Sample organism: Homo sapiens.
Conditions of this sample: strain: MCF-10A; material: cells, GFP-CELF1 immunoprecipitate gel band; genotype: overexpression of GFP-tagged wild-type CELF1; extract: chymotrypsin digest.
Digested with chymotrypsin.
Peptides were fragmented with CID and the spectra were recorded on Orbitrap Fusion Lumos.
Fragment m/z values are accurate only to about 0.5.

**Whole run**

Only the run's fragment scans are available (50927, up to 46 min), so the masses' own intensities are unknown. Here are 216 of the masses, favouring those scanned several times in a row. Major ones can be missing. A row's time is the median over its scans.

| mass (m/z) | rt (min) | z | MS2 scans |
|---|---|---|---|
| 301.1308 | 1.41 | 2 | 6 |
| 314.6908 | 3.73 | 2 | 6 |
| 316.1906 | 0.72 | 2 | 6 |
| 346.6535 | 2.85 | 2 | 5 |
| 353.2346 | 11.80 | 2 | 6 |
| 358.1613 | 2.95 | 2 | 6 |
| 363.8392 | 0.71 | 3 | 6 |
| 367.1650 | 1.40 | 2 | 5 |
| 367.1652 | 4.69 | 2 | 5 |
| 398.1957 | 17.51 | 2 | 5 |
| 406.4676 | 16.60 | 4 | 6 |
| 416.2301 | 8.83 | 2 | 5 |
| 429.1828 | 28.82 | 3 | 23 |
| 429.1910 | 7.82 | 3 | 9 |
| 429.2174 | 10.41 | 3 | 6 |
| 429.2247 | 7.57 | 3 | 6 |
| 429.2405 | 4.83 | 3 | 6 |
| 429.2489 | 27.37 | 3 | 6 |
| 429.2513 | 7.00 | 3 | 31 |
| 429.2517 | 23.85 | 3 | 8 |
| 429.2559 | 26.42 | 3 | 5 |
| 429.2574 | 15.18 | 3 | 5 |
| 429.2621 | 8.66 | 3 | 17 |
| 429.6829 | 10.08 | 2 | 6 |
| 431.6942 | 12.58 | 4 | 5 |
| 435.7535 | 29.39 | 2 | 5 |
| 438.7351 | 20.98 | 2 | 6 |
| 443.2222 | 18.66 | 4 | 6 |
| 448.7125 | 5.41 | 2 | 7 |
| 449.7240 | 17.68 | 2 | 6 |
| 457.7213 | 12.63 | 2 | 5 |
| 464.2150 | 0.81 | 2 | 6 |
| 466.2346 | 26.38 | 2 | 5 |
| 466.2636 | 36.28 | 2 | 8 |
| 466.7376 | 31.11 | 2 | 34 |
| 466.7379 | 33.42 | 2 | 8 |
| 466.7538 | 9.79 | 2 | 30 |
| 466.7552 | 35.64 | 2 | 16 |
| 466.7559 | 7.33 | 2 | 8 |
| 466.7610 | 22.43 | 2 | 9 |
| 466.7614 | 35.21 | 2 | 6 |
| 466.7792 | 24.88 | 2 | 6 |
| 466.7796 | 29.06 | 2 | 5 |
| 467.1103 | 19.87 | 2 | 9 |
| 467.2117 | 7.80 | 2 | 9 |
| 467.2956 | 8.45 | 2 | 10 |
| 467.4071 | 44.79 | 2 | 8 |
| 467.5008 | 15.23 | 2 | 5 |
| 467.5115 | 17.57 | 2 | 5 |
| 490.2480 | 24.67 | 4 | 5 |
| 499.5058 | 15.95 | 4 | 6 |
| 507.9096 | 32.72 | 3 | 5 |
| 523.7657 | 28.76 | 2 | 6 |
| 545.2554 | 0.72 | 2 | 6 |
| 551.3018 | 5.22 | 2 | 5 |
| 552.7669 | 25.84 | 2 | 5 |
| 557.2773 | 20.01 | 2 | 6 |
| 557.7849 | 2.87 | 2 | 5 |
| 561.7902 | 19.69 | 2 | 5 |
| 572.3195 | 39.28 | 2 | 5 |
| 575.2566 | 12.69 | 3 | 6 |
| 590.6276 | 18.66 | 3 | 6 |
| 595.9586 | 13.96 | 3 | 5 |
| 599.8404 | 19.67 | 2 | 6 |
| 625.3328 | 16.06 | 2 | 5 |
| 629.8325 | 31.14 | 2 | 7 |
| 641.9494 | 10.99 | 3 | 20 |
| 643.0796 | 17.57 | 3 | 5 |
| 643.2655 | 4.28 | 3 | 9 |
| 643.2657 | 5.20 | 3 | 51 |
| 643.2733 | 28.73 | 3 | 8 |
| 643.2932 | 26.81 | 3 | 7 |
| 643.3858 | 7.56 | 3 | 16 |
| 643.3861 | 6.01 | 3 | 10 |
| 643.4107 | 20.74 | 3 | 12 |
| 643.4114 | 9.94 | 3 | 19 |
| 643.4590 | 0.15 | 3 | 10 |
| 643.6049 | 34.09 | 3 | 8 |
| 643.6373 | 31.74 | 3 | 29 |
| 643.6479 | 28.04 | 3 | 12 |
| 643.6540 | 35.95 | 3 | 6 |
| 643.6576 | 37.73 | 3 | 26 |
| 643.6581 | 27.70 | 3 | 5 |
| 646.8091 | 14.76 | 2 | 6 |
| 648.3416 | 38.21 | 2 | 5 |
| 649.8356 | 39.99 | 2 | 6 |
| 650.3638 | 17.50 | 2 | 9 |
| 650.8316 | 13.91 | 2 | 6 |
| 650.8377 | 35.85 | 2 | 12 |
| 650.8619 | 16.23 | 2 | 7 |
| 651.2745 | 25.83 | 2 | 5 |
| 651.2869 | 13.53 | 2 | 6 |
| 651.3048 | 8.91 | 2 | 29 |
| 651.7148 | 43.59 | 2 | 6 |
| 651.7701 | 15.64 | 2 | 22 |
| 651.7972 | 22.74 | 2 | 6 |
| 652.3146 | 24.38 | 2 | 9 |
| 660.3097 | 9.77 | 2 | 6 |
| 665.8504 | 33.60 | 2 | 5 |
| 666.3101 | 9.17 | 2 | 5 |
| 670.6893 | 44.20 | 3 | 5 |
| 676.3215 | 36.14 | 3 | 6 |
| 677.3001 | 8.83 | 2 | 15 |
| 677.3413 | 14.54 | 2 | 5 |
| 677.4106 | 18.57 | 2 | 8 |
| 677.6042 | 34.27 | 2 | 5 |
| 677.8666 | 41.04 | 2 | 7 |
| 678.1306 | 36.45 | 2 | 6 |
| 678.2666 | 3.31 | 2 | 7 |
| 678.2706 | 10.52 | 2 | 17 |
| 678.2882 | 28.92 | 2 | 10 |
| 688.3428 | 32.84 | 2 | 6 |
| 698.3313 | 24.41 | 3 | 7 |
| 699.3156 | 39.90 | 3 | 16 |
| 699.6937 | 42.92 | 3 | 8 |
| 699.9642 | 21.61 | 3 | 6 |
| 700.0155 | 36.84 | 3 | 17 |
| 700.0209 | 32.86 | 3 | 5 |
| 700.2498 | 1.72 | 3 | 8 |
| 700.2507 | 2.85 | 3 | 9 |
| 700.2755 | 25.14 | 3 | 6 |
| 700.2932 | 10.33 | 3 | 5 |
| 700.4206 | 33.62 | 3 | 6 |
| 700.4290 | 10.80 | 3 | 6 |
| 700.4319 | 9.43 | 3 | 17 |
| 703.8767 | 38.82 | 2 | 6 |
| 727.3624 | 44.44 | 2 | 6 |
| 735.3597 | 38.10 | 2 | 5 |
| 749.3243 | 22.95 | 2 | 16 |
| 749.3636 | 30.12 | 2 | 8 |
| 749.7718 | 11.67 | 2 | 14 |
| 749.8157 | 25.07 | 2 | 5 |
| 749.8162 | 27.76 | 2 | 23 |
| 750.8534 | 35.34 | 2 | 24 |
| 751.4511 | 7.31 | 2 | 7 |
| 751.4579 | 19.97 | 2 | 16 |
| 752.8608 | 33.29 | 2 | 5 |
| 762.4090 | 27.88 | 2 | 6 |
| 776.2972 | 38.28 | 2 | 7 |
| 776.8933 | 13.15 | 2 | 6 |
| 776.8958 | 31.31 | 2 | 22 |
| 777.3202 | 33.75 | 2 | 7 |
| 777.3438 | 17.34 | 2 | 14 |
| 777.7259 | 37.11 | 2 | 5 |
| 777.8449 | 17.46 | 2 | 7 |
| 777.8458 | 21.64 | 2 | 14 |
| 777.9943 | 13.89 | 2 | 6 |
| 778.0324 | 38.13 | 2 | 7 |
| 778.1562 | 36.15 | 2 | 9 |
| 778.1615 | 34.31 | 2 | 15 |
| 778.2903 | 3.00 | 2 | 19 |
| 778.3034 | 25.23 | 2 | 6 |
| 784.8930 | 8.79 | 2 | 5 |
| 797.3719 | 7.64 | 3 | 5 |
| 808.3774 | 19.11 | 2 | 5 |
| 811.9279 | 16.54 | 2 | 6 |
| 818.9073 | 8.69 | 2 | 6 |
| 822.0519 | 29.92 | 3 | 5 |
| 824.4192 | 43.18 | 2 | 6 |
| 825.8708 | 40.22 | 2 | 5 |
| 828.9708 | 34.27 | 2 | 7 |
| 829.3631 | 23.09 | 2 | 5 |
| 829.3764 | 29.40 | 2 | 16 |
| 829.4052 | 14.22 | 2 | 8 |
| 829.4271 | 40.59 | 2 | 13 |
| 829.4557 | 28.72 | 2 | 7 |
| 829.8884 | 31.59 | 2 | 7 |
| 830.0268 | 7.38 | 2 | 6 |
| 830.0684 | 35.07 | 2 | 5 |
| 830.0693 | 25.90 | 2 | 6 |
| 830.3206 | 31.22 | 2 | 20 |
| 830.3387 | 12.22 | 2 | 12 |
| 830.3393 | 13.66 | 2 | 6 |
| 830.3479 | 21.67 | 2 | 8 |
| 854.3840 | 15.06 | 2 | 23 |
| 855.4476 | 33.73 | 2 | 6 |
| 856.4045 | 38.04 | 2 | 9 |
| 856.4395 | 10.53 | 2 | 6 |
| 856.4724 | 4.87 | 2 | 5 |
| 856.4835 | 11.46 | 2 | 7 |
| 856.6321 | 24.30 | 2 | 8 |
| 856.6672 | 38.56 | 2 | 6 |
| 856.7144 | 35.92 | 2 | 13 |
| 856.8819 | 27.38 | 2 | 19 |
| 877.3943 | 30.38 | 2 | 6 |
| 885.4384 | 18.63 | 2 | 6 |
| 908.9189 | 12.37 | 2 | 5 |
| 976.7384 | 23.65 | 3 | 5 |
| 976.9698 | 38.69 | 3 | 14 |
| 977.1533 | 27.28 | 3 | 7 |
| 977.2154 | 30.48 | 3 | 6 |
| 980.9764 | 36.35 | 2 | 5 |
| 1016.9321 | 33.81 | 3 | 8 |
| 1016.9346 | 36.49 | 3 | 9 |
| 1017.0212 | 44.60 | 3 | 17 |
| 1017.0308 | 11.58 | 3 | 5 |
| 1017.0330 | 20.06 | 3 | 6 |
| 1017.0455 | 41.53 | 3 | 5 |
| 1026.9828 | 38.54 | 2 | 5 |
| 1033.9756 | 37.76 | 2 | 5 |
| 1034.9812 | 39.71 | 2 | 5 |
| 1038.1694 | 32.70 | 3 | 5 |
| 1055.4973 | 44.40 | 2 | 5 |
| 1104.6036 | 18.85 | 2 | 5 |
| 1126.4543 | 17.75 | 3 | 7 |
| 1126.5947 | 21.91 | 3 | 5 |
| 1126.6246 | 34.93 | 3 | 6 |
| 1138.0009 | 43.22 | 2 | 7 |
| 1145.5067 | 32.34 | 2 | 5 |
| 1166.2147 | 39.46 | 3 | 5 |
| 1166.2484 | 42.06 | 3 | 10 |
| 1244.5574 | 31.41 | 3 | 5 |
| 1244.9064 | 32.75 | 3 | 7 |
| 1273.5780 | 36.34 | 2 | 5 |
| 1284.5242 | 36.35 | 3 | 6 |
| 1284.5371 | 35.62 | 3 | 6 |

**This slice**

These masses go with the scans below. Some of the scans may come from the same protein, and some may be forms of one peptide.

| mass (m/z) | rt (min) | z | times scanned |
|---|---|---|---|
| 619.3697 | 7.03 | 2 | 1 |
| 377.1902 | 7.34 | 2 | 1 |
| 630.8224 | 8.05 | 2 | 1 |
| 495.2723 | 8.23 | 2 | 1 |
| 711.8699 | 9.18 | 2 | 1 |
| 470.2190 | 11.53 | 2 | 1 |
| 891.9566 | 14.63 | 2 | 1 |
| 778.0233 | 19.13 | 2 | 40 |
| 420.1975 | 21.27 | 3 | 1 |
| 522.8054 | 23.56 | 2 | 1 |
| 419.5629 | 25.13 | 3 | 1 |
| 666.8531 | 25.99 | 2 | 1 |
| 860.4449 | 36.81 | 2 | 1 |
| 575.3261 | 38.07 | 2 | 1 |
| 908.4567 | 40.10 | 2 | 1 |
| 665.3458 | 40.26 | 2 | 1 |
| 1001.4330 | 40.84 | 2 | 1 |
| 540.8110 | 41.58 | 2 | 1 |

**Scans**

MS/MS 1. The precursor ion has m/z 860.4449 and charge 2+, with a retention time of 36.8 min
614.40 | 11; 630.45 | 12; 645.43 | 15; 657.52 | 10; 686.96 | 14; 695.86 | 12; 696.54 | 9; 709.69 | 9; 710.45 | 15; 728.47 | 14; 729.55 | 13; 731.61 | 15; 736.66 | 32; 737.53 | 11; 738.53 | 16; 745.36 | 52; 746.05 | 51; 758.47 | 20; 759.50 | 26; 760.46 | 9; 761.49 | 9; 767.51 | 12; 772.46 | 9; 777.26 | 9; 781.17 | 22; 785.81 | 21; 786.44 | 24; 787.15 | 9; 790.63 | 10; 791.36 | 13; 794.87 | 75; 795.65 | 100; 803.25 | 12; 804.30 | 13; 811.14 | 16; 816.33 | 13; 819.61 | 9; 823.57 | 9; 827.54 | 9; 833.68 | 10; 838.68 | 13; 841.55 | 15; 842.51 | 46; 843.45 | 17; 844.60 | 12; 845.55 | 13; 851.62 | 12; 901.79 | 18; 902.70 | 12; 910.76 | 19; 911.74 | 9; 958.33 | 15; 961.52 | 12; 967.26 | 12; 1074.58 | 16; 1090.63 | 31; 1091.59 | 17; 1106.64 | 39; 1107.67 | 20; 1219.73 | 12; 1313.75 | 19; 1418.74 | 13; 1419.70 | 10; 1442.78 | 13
Identified fragments: {"y7": 630.45, "y8 +E": 759.50, "y11 +PHI": 1106.64, "y12 +L": 1219.73, "y15^2 +AQD": 767.51, "y16^2 +S": 811.14, "b6": 614.40, "b9 +PHI": 961.52, "b10 +E": 1090.63, "b14": 1418.74, "b15^2 +A": 745.36, "b16^2 +V": 794.87, "parent-H2O^2": 851.62, "y8 13C": 760.46, "b10 13C": 1091.59, "y11 13C": 1107.67, "b14 13C": 1419.70}
First choice: VSAQDLPHIEN(deam)GGVAVL
ID confidence: very likely, 95%
From: Apoptosis-inducing factor 1, mitochondrial (AIFM1, O95831)

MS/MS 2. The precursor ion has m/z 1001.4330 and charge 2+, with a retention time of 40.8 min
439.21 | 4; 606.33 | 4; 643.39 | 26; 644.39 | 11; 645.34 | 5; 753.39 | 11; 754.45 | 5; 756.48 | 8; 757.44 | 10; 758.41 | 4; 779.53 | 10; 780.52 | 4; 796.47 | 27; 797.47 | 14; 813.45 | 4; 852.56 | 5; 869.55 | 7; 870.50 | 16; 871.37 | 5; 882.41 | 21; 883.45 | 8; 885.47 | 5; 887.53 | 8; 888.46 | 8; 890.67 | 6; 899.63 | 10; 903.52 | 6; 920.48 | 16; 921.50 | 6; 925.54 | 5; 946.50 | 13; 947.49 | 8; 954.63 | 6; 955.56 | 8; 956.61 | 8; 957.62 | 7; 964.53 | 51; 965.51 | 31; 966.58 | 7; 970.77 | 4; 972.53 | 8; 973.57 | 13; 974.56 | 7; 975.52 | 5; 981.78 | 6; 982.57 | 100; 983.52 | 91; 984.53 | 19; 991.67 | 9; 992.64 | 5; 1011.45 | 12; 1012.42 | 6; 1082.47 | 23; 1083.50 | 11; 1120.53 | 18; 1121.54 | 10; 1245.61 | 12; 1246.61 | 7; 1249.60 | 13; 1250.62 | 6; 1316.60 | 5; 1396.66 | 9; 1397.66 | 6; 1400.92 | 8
Identified fragments: {"y5": 606.33, "y6 +F": 753.39, "y7 +E": 882.41, "y8 +E": 1011.45, "y9 +A": 1082.47, "y10 +Y": 1245.61, "y11 +A": 1316.60, "b7": 757.44, "b8 +Y": 920.48, "b10 +AE": 1120.53, "b11 +E": 1249.60, "b12 +F": 1396.66, "b8-NH3": 903.52, "b9-H2O": 973.57, "y6 13C": 754.45, "b7 13C": 758.41, "y7 13C": 883.45, "b8 13C": 921.50, "y8 13C": 1012.42, "y9 13C": 1083.50, "b10 13C": 1121.54, "y10 13C": 1246.61, "b11 13C": 1250.62, "b12 13C": 1397.66}
First choice: LITNDEAYAEEFGNETW
ID confidence: very likely, 90%
From: Calreticulin (CALR, P27797)

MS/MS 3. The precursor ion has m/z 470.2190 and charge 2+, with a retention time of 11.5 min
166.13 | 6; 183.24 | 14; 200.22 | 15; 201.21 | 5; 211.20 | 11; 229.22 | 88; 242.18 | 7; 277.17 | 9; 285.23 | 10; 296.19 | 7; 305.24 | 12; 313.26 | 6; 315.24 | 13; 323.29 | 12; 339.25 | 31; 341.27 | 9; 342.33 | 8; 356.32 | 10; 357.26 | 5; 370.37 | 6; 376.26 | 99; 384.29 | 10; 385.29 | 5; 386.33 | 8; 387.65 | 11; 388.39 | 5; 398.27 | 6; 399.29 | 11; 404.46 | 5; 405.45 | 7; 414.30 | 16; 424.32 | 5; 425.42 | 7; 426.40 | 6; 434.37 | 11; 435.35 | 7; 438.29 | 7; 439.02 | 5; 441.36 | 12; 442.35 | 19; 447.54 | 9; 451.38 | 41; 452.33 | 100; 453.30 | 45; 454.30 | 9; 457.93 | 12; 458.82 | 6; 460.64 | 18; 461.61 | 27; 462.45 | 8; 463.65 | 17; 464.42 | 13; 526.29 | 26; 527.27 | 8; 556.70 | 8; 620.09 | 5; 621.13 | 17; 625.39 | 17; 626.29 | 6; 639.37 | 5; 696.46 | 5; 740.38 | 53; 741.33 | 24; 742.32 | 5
Identified fragments: {"y1 +F": 166.13, "y4 +GRM(ox)": 526.29, "y5 +V": 625.39, "y6 +D": 740.38, "b2 +AQ": 200.22, "b3 +D": 315.24, "b4 +V": 414.30, "y2-NH3": 296.19, "y3-H2O": 451.38, "b2-NH3": 183.24, "y4 13C": 527.27, "y5 13C": 626.29, "y6 13C": 741.33}
First choice: AQDVGRM(ox)F
ID confidence: near certain, 99%
From: Transcription intermediary factor 1-beta (TRIM28, Q13263)

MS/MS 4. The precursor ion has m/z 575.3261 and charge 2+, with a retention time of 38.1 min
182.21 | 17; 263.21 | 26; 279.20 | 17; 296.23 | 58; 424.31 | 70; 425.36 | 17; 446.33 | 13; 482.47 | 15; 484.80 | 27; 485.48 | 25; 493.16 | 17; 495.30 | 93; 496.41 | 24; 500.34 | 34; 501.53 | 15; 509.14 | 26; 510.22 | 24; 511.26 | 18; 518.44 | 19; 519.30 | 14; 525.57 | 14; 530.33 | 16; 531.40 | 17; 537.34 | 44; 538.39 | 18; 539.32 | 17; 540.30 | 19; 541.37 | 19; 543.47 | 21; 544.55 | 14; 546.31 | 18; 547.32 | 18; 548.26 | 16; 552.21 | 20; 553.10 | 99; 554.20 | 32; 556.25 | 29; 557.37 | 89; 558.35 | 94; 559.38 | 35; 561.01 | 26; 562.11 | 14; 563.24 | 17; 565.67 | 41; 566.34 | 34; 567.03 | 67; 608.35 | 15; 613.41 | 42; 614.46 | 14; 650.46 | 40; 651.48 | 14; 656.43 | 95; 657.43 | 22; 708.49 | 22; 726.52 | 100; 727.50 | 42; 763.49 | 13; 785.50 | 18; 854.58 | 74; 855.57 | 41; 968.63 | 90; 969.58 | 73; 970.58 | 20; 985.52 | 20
Identified fragments: {"y1 +Y": 182.21, "y2 +N": 296.23, "y3 +K": 424.31, "y4 +I": 537.34, "y5 +L": 650.46, "y6 +I": 763.49, "b5": 500.34, "b6 +L": 613.41, "b7 +I": 726.52, "b8 +K": 854.58, "b9 +N": 968.63, "y2-NH3": 279.20, "b7-H2O": 708.49, "parent-H2O^2": 566.34, "y3 13C": 425.36, "b5 13C": 501.53, "y4 13C": 538.39, "b6 13C": 614.46, "y5 13C": 651.48, "b7 13C": 727.50, "b8 13C": 855.57}
First choice: SALDILIKNY
ID confidence: near certain, 99%
From: Cullin-associated NEDD8-dissociated protein 1 (CAND1, Q86VP6)

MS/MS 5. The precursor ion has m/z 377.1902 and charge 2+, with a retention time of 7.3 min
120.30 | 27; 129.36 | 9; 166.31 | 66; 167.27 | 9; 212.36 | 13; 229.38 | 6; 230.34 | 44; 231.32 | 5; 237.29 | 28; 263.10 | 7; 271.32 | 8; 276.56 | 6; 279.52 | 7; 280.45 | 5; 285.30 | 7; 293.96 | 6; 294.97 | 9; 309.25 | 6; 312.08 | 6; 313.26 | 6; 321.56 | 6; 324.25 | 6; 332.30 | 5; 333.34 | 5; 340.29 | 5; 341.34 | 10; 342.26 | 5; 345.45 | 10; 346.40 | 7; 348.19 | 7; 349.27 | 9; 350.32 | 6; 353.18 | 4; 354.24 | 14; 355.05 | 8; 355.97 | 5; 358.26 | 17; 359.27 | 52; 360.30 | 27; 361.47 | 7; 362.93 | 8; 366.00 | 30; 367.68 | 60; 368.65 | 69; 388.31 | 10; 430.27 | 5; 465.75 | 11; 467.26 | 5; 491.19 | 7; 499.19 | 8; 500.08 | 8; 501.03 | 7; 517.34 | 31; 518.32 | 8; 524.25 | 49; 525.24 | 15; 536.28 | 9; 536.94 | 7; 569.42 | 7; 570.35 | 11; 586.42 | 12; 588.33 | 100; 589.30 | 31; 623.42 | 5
Identified fragments: {"y1 +F": 166.31, "y2 +A": 237.29, "y3 +E": 366.00, "y5 +SA": 524.25, "b2 +TK": 230.34, "b4 +SA": 388.31, "b5 +E": 517.34, "b6 +A": 588.33, "b6^2": 294.97, "y3-H2O": 348.19, "b2-H2O": 212.36, "b5-H2O": 499.19, "b6-H2O": 570.35, "parent-H2O^2": 368.65, "F immonium": 120.30, "b5 13C": 518.32, "y5 13C": 525.24, "b6 13C": 589.30}
First choice: TKSAEAF
ID confidence: very likely, 95%
From: Transcription intermediary factor 1-beta (TRIM28, Q13263)

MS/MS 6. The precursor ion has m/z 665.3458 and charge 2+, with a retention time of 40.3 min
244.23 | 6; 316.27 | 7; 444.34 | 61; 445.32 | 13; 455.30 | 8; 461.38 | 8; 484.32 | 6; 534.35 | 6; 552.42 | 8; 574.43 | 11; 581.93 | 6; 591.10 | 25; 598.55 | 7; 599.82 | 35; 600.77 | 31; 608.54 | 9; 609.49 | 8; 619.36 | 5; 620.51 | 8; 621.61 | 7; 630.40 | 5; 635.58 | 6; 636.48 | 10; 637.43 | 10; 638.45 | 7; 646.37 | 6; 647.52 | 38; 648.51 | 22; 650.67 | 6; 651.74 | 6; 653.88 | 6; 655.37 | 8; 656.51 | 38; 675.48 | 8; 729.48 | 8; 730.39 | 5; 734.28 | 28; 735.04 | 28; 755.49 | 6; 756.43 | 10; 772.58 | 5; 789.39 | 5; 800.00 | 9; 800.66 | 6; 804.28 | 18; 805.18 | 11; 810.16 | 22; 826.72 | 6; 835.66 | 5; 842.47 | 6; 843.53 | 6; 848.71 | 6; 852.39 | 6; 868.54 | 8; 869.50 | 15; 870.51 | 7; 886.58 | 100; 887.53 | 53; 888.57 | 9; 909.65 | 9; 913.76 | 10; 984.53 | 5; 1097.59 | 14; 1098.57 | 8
Identified fragments: {"y4": 461.38, "y5 +L": 574.43, "y6 +T": 675.48, "y9 +PGG": 886.58, "b3 +SLD": 316.27, "b4 +Q": 444.34, "b7 +PGG": 655.37, "b8 +T": 756.43, "b9 +L": 869.50, "b10 +D": 984.53, "b11 +L": 1097.59, "y9-H2O": 868.54, "b7-H2O": 637.43, "b9-NH3": 852.39, "parent-H2O^2": 656.51, "b4 13C": 445.32, "b9 13C": 870.51, "y9 13C": 887.53, "b11 13C": 1098.57}
First choice: SLDQPGGTLDLTL
ID confidence: near certain, 99%
From: Transcription intermediary factor 1-beta (TRIM28, Q13263)

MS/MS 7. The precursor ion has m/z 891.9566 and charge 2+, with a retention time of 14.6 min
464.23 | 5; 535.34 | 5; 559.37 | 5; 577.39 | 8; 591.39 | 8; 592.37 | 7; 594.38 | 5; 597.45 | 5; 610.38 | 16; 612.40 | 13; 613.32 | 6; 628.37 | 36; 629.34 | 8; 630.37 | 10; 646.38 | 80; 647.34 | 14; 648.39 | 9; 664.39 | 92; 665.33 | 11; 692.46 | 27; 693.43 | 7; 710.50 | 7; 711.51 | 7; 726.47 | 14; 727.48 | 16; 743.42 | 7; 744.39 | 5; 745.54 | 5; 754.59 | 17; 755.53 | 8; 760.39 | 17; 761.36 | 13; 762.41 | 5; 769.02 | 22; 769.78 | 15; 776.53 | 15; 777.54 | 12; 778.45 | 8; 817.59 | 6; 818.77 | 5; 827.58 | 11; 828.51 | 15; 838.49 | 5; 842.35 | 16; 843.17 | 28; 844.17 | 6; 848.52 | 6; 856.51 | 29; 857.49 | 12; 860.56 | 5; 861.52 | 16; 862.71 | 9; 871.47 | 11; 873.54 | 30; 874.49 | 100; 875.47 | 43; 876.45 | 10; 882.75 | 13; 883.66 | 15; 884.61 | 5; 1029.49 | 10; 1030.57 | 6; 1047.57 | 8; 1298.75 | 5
Identified fragments: {"y11": 1029.49, "b7": 754.59, "b16^2": 769.02, "a7": 726.47, "b7 13C": 755.53, "y11 13C": 1030.57}
First choice: GKIVAERPGTNSTGPAPM
ID confidence: toss-up, 40%
Also possible: anything else [toss-up, 60%]
From: Transcription intermediary factor 1-beta (TRIM28, Q13263), if the peptide is right

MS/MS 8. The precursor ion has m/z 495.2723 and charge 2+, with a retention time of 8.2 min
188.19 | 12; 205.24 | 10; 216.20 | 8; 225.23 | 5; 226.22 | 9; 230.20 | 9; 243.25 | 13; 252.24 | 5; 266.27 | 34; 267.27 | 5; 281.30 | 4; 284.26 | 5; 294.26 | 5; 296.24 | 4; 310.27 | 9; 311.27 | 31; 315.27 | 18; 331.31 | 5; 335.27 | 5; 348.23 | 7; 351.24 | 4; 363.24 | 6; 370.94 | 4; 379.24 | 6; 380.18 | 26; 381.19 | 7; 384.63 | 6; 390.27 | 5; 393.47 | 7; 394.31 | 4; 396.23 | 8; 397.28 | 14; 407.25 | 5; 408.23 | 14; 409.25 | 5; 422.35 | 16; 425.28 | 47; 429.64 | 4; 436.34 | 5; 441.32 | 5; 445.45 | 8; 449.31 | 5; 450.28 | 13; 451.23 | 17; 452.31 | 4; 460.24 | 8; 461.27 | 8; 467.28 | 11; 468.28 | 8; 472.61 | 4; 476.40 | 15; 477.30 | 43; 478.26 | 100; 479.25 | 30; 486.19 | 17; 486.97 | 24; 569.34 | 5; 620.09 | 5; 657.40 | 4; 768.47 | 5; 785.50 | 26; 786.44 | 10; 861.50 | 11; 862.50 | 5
Identified fragments: {"y3 +PPA": 284.26, "y5 +PP": 478.26, "y9": 861.50, "b3 +GAP": 226.22, "b5 +KA": 425.28, "y3-H2O": 266.27, "y4-H2O": 363.24, "b5-H2O": 407.25, "b5-NH3": 408.23, "b9-H2O": 785.50, "a5": 397.28, "parent-H2O^2": 486.19, "b5-NH3 13C": 409.25, "y5 13C": 479.25, "y9 13C": 862.50}
First choice: GAPKASPPPPA
ID confidence: very likely, 90%

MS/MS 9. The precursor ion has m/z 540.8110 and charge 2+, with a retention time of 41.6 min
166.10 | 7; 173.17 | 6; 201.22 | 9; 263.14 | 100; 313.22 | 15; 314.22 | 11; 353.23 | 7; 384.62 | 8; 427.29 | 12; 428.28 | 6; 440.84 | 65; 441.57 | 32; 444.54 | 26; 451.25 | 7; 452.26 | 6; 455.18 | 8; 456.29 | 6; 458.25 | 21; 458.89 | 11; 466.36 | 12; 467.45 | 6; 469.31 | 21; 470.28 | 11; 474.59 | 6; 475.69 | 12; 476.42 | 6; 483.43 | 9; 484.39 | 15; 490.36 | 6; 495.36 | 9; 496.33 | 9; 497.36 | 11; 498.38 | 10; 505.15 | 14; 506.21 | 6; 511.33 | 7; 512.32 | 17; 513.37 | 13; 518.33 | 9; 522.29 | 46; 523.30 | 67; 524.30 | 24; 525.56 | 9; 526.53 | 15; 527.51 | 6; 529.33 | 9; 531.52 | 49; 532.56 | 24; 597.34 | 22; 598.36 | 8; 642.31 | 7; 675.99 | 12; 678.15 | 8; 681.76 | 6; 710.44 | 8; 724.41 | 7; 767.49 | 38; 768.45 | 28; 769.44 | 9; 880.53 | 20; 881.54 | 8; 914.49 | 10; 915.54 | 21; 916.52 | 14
Identified fragments: {"y1 +F": 166.10, "y2 +F": 313.22, "y3 +R": 469.31, "y4 +Q": 597.34, "y5 +L": 710.44, "y6 +G": 767.49, "y7 +I": 880.53, "y7^2": 440.84, "y8^2 +I": 497.36, "b2 +SI": 201.22, "b3 +I": 314.22, "b5 +GL": 484.39, "b8 +QRF": 915.54, "y3-H2O": 451.25, "b4-H2O": 353.23, "b5-H2O": 466.36, "a2": 173.17, "parent-H2O^2": 531.52, "y4 13C": 598.36, "y7 13C": 881.54, "b8 13C": 916.52}
First choice: SIIGLQRFF
ID confidence: near certain, 99%
From: Transcription intermediary factor 1-beta (TRIM28, Q13263)

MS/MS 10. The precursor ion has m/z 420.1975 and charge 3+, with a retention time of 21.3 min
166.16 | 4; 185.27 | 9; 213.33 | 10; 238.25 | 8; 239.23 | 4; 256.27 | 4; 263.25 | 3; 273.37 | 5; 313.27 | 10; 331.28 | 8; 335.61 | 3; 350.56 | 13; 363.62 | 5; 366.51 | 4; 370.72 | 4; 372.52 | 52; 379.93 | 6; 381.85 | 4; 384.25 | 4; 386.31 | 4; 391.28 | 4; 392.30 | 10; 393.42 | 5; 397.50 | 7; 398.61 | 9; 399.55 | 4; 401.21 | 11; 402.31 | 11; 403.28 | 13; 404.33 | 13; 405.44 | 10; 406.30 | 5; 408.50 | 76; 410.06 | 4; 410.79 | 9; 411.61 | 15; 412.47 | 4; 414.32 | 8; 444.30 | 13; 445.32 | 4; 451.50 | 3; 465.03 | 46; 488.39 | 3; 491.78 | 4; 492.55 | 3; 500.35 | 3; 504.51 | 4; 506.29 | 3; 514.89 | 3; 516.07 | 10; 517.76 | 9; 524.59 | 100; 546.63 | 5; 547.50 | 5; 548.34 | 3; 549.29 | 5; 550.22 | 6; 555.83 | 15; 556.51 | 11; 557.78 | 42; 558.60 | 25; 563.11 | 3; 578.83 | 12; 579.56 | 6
Identified fragments: {"y1 +F": 166.16, "y7^2": 408.50, "y8^2 +I": 465.03, "y9^2 +W": 557.78, "y9^3": 372.52, "b4": 444.30, "y5^2 or b3": 331.28, "parent-H2O^3": 414.32, "b4 13C": 445.32}
First choice: GSWIGPDHDKF
ID confidence: near certain, 99%
From: Glucosidase 2 subunit beta (PRKCSH, P14314)

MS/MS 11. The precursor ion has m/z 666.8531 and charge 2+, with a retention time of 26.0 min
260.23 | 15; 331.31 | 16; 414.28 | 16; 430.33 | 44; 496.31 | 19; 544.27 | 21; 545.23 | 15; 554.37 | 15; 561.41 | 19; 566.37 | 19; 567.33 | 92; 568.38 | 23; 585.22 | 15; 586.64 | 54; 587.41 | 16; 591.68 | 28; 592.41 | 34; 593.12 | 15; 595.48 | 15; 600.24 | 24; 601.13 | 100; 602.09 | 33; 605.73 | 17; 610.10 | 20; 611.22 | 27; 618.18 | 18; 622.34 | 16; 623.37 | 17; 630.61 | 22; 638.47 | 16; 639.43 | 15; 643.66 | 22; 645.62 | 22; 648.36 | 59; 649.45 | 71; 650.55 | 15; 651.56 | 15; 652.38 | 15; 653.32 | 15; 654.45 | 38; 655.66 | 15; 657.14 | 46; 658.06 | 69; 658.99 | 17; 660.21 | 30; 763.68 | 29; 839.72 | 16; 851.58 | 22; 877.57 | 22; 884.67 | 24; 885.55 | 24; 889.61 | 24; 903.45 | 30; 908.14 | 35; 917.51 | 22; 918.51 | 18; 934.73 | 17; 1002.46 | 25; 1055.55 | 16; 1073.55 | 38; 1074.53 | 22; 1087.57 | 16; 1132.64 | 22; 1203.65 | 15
Identified fragments: {"y2 +KL": 260.23, "y3 +A": 331.31, "y4 +V": 430.33, "y9": 889.61, "y12 +DGA": 1132.64, "y13^2 +L": 623.37, "b10": 903.45, "b11 +V": 1002.46, "b12 +A": 1073.55, "b12-H2O": 1055.55, "parent-H2O^2": 658.06, "b12 13C": 1074.53}
First choice: SLDGADSTGVVAKL
ID confidence: very likely, 90%
From: Transcription intermediary factor 1-beta (TRIM28, Q13263)

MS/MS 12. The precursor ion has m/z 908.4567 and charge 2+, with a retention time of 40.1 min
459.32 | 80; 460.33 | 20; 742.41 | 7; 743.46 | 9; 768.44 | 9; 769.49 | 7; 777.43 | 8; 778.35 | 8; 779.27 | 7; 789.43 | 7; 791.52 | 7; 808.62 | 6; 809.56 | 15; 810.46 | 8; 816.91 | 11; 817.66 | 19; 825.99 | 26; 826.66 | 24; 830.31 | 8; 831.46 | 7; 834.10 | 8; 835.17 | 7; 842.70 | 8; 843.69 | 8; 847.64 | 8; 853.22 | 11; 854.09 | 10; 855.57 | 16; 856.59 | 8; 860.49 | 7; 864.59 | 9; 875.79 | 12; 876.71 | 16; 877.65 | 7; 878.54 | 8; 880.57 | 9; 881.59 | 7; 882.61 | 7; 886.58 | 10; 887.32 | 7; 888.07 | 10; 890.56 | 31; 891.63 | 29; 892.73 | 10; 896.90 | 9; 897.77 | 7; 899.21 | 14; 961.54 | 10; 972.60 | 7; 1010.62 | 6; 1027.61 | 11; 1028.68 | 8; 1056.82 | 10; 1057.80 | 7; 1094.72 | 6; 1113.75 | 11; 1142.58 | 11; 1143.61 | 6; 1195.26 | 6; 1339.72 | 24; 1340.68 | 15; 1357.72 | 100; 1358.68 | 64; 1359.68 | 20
Identified fragments: {"y4": 459.32, "y7 +DSQ": 789.43, "y8 +A": 860.49, "y9 +T": 961.54, "b6": 742.41, "b7 +L": 855.57, "b9 +TA": 1027.61, "b10 +D": 1142.58, "b12 +SQ": 1357.72, "b15^2 +PPV": 825.99, "b9-NH3": 1010.62, "b12-H2O": 1339.72, "y4 13C": 460.33, "b7 13C": 856.59, "b9 13C": 1028.68, "b10 13C": 1143.61, "b12 13C": 1358.68}
First choice: ERLDLDLTADSQPPVF
ID confidence: near certain, 99%
From: Transcription intermediary factor 1-beta (TRIM28, Q13263)

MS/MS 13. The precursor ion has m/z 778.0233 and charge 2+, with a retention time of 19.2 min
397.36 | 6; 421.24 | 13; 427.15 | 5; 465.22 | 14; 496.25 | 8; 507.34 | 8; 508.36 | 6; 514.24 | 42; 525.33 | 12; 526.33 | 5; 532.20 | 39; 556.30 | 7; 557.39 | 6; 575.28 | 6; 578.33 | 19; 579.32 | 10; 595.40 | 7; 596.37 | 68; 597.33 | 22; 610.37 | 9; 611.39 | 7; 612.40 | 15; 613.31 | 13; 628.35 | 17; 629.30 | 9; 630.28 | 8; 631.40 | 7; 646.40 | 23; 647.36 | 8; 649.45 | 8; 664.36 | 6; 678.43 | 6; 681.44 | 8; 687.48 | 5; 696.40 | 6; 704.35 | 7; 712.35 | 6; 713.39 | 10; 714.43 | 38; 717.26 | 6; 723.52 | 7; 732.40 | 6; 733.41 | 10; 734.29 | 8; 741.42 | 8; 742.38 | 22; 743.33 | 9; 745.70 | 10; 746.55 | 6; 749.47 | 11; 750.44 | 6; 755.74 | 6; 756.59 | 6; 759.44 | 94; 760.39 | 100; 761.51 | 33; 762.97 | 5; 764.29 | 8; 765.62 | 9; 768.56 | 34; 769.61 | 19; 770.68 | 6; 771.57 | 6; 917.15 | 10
Identified fragments: none made
First choice: unidentified

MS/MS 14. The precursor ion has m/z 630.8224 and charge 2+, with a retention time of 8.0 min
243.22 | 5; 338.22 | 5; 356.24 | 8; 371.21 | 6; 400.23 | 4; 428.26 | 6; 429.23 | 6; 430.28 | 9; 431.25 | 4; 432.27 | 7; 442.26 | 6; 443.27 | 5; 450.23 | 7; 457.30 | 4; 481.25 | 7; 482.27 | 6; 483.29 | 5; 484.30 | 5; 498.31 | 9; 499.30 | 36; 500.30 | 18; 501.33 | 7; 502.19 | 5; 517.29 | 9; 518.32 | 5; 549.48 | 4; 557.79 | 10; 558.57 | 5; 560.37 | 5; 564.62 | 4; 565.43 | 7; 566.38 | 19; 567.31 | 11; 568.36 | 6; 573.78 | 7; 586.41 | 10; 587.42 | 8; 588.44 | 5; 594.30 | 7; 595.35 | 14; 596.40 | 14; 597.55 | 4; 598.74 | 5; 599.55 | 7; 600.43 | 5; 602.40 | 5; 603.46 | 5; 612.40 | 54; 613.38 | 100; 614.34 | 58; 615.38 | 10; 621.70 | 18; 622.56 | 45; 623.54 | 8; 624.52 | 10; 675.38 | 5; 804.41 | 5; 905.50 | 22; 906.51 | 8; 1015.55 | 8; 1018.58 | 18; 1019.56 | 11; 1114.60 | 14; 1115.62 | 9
Identified fragments: {"y4": 432.27, "y5 +K": 560.37, "y6 +D": 675.38, "y7 +E": 804.41, "y8 +T": 905.50, "y9 +L": 1018.58, "b2 +NK": 243.22, "b3 +L": 356.24, "b4 +T": 457.30, "b5 +E": 586.41, "b9": 1015.55, "b10 +V": 1114.60, "b10^2": 557.79, "b9-H2O^2": 499.30, "parent-H2O^2": 621.70, "y8 13C": 906.51, "y9 13C": 1019.56, "b10 13C": 1115.62}
First choice: NKLTEDKADVQ
ID confidence: near certain, 99%
From: Transcription intermediary factor 1-beta (TRIM28, Q13263)

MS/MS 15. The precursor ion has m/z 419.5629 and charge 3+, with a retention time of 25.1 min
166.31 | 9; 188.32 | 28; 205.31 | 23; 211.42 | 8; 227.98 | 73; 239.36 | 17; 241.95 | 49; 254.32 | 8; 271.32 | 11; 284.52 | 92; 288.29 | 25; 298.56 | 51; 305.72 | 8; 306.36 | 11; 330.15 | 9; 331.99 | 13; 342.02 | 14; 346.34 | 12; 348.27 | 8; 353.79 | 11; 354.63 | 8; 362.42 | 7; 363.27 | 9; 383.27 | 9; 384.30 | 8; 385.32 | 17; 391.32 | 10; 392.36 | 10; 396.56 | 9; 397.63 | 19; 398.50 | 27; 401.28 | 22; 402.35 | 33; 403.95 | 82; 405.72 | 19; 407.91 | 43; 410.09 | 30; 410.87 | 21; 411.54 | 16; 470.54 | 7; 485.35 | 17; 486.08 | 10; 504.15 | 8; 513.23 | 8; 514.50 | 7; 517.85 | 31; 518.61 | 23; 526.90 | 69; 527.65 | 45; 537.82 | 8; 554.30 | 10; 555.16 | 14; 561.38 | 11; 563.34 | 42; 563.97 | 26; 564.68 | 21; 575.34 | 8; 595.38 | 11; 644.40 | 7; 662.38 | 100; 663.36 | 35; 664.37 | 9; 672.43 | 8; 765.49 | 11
Identified fragments: {"y1 +W": 205.31, "y4 +KEL": 575.34, "y5 +S": 662.38, "y5^2": 331.99, "y8^2 +PPL": 485.35, "y9^2 +R": 563.34, "b2 +MR": 288.29, "b3 +P": 385.32, "b4^2 +P": 241.95, "b5 +L": 595.38, "b5^2": 298.56, "b6^2 +S": 342.02, "b8^2 +KE": 470.54, "b9^2 +L": 526.90, "y5-H2O": 644.40, "b2-NH3 or b7^3": 271.32, "y5 13C": 663.36}
First choice: MRPPLSKELW
ID confidence: near certain, 99%
From: Apoptosis-inducing factor 1, mitochondrial (AIFM1, O95831)

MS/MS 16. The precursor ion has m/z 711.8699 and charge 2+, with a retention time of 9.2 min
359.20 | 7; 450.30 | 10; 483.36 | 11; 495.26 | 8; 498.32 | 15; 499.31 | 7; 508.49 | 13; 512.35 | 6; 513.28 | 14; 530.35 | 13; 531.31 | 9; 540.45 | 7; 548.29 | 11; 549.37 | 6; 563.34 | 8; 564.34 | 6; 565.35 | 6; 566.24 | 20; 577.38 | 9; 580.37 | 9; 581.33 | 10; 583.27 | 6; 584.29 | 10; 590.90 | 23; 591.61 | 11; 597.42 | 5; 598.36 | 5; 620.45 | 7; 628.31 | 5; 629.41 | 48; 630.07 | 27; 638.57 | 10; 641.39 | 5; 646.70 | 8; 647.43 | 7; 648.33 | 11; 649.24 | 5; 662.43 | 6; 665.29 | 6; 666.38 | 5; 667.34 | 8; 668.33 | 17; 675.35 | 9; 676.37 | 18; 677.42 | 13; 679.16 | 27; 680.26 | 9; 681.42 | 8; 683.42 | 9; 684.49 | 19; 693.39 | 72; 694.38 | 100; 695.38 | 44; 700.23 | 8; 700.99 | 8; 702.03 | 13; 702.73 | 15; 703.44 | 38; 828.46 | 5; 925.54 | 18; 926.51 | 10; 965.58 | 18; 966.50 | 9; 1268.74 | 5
Identified fragments: {"y4": 498.32, "y6 +SD": 700.23, "y7 +K": 828.46, "y8 +H": 965.58, "y8^2": 483.36, "y10^2 +SK": 590.90, "b8": 925.54, "b10^2 +FG": 565.35, "b11^2 +K": 629.41, "y6-NH3": 683.42, "b5-H2O": 577.38, "parent-H2O^2": 702.73, "y4 13C": 499.31, "b8 13C": 926.51, "y8 13C": 966.50}
First choice: IESKHKSDFGKF
ID confidence: near certain, 98%
From: Calreticulin (CALR, P27797)

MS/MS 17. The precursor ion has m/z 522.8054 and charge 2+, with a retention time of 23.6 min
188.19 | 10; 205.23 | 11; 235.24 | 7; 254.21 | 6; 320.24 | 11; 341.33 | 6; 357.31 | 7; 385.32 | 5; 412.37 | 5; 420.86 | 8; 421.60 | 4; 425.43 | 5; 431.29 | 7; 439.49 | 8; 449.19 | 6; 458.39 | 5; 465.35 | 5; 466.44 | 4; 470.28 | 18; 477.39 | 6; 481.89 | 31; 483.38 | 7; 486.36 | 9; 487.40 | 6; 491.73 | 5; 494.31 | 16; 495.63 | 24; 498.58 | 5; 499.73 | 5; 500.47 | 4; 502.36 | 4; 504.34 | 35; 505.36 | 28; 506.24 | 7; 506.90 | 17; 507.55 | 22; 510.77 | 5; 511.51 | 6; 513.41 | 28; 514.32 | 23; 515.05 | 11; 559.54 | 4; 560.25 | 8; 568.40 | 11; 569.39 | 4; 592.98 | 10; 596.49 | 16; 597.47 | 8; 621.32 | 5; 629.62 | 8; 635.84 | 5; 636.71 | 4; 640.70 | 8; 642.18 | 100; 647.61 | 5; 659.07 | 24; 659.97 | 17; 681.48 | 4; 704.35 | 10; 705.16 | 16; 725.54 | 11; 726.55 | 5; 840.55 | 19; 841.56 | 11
Identified fragments: {"y1 +W": 205.23, "y2 +D": 320.24, "y3 +E": 449.19, "b4": 483.38, "b5 +I": 596.49, "b6 +E": 725.54, "b7 +D": 840.55, "y3-H2O": 431.29, "b4-H2O": 465.35, "b5 13C": 597.47, "b6 13C": 726.55, "b7 13C": 841.56}
First choice: KKILIEDW
ID confidence: near certain, 98%
From: Glucosidase 2 subunit beta (PRKCSH, P14314)

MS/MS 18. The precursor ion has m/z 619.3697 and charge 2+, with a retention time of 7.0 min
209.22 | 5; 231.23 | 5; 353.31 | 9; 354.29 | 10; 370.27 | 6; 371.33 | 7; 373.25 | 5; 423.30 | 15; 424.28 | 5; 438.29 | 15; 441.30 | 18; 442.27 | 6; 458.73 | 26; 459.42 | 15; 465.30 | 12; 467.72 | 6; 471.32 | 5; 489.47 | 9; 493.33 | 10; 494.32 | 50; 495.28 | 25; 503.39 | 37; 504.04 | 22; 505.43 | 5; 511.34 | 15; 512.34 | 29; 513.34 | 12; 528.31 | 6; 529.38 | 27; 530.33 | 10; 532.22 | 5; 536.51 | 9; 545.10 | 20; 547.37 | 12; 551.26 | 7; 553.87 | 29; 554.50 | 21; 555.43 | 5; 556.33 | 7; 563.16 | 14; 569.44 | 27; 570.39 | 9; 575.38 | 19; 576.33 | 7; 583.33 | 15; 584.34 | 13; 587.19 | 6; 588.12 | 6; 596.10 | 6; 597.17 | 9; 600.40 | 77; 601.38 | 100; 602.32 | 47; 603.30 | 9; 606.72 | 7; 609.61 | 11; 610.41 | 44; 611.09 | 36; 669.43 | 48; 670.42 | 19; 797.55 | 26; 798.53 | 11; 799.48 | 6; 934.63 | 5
Identified fragments: {"y4": 441.30, "y5 +K": 569.44, "y7^2 +GD": 371.33, "b5": 554.50, "b6 +D": 669.43, "b7 +K": 797.55, "b8 +H": 934.63, "b9^2 +A": 503.39, "y4-H2O": 423.30, "b5-H2O": 536.51, "parent-H2O^2": 610.41, "y4 13C": 442.27, "b5 13C": 555.43, "y5 13C": 570.39, "b6 13C": 670.42, "b7 13C": 798.53}
First choice: VKRLGDKHATL
ID confidence: near certain, 99%
From: Transcription intermediary factor 1-beta (TRIM28, Q13263)

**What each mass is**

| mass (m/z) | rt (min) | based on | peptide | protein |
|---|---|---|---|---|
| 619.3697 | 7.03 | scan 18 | VKRLGDKHATL | TRIM28 |
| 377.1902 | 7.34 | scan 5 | TKSAEAF | TRIM28 |
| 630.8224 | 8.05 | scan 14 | NKLTEDKADVQ | TRIM28 |
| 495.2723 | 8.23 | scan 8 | GAPKASPPPPA | - |
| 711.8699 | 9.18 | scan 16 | IESKHKSDFGKF | CALR |
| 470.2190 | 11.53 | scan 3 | AQDVGRM(ox)F | TRIM28 |
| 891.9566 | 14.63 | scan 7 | GKIVAERPGTNSTGPAPM (only a guess) | TRIM28, if the peptide is right |
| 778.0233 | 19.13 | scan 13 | not assigned | - |
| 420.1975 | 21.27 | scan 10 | GSWIGPDHDKF | PRKCSH |
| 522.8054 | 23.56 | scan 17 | KKILIEDW | PRKCSH |
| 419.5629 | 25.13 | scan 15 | MRPPLSKELW | AIFM1 |
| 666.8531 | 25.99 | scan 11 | SLDGADSTGVVAKL | TRIM28 |
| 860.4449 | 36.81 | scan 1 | VSAQDLPHIEN(deam)GGVAVL | AIFM1 |
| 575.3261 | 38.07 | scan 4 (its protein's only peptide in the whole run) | SALDILIKNY | CAND1 (rests on one peptide) |
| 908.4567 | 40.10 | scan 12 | ERLDLDLTADSQPPVF | TRIM28 |
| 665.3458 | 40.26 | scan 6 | SLDQPGGTLDLTL | TRIM28 |
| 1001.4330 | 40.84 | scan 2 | LITNDEAYAEEFGNETW | CALR |
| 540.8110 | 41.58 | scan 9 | SIIGLQRFF | TRIM28 |

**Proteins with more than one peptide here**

- Scans 1 and 15: 2 peptides of Apoptosis-inducing factor 1, mitochondrial (AIFM1, O95831). These scans cover residues 171-180 and 212-228 of its 613 residues.
- Scans 2 and 16: 2 peptides of Calreticulin (CALR, P27797). These scans cover residues 38-49 and 331-347 of its 417 residues.
- Scans 3, 5, 6, 9, 11, 12, 14 and 18: 8 peptides of Transcription intermediary factor 1-beta (TRIM28, Q13263). These scans cover residues 260-270, 399-405, 491-506, 683-696, 730-742, 762-769 and 773-792 of its 835 residues. Scan 7 may belong here too.
- Scans 10 and 17: 2 peptides of Glucosidase 2 subunit beta (PRKCSH, P14314). These scans cover residues 141-148 and 450-460 of its 528 residues.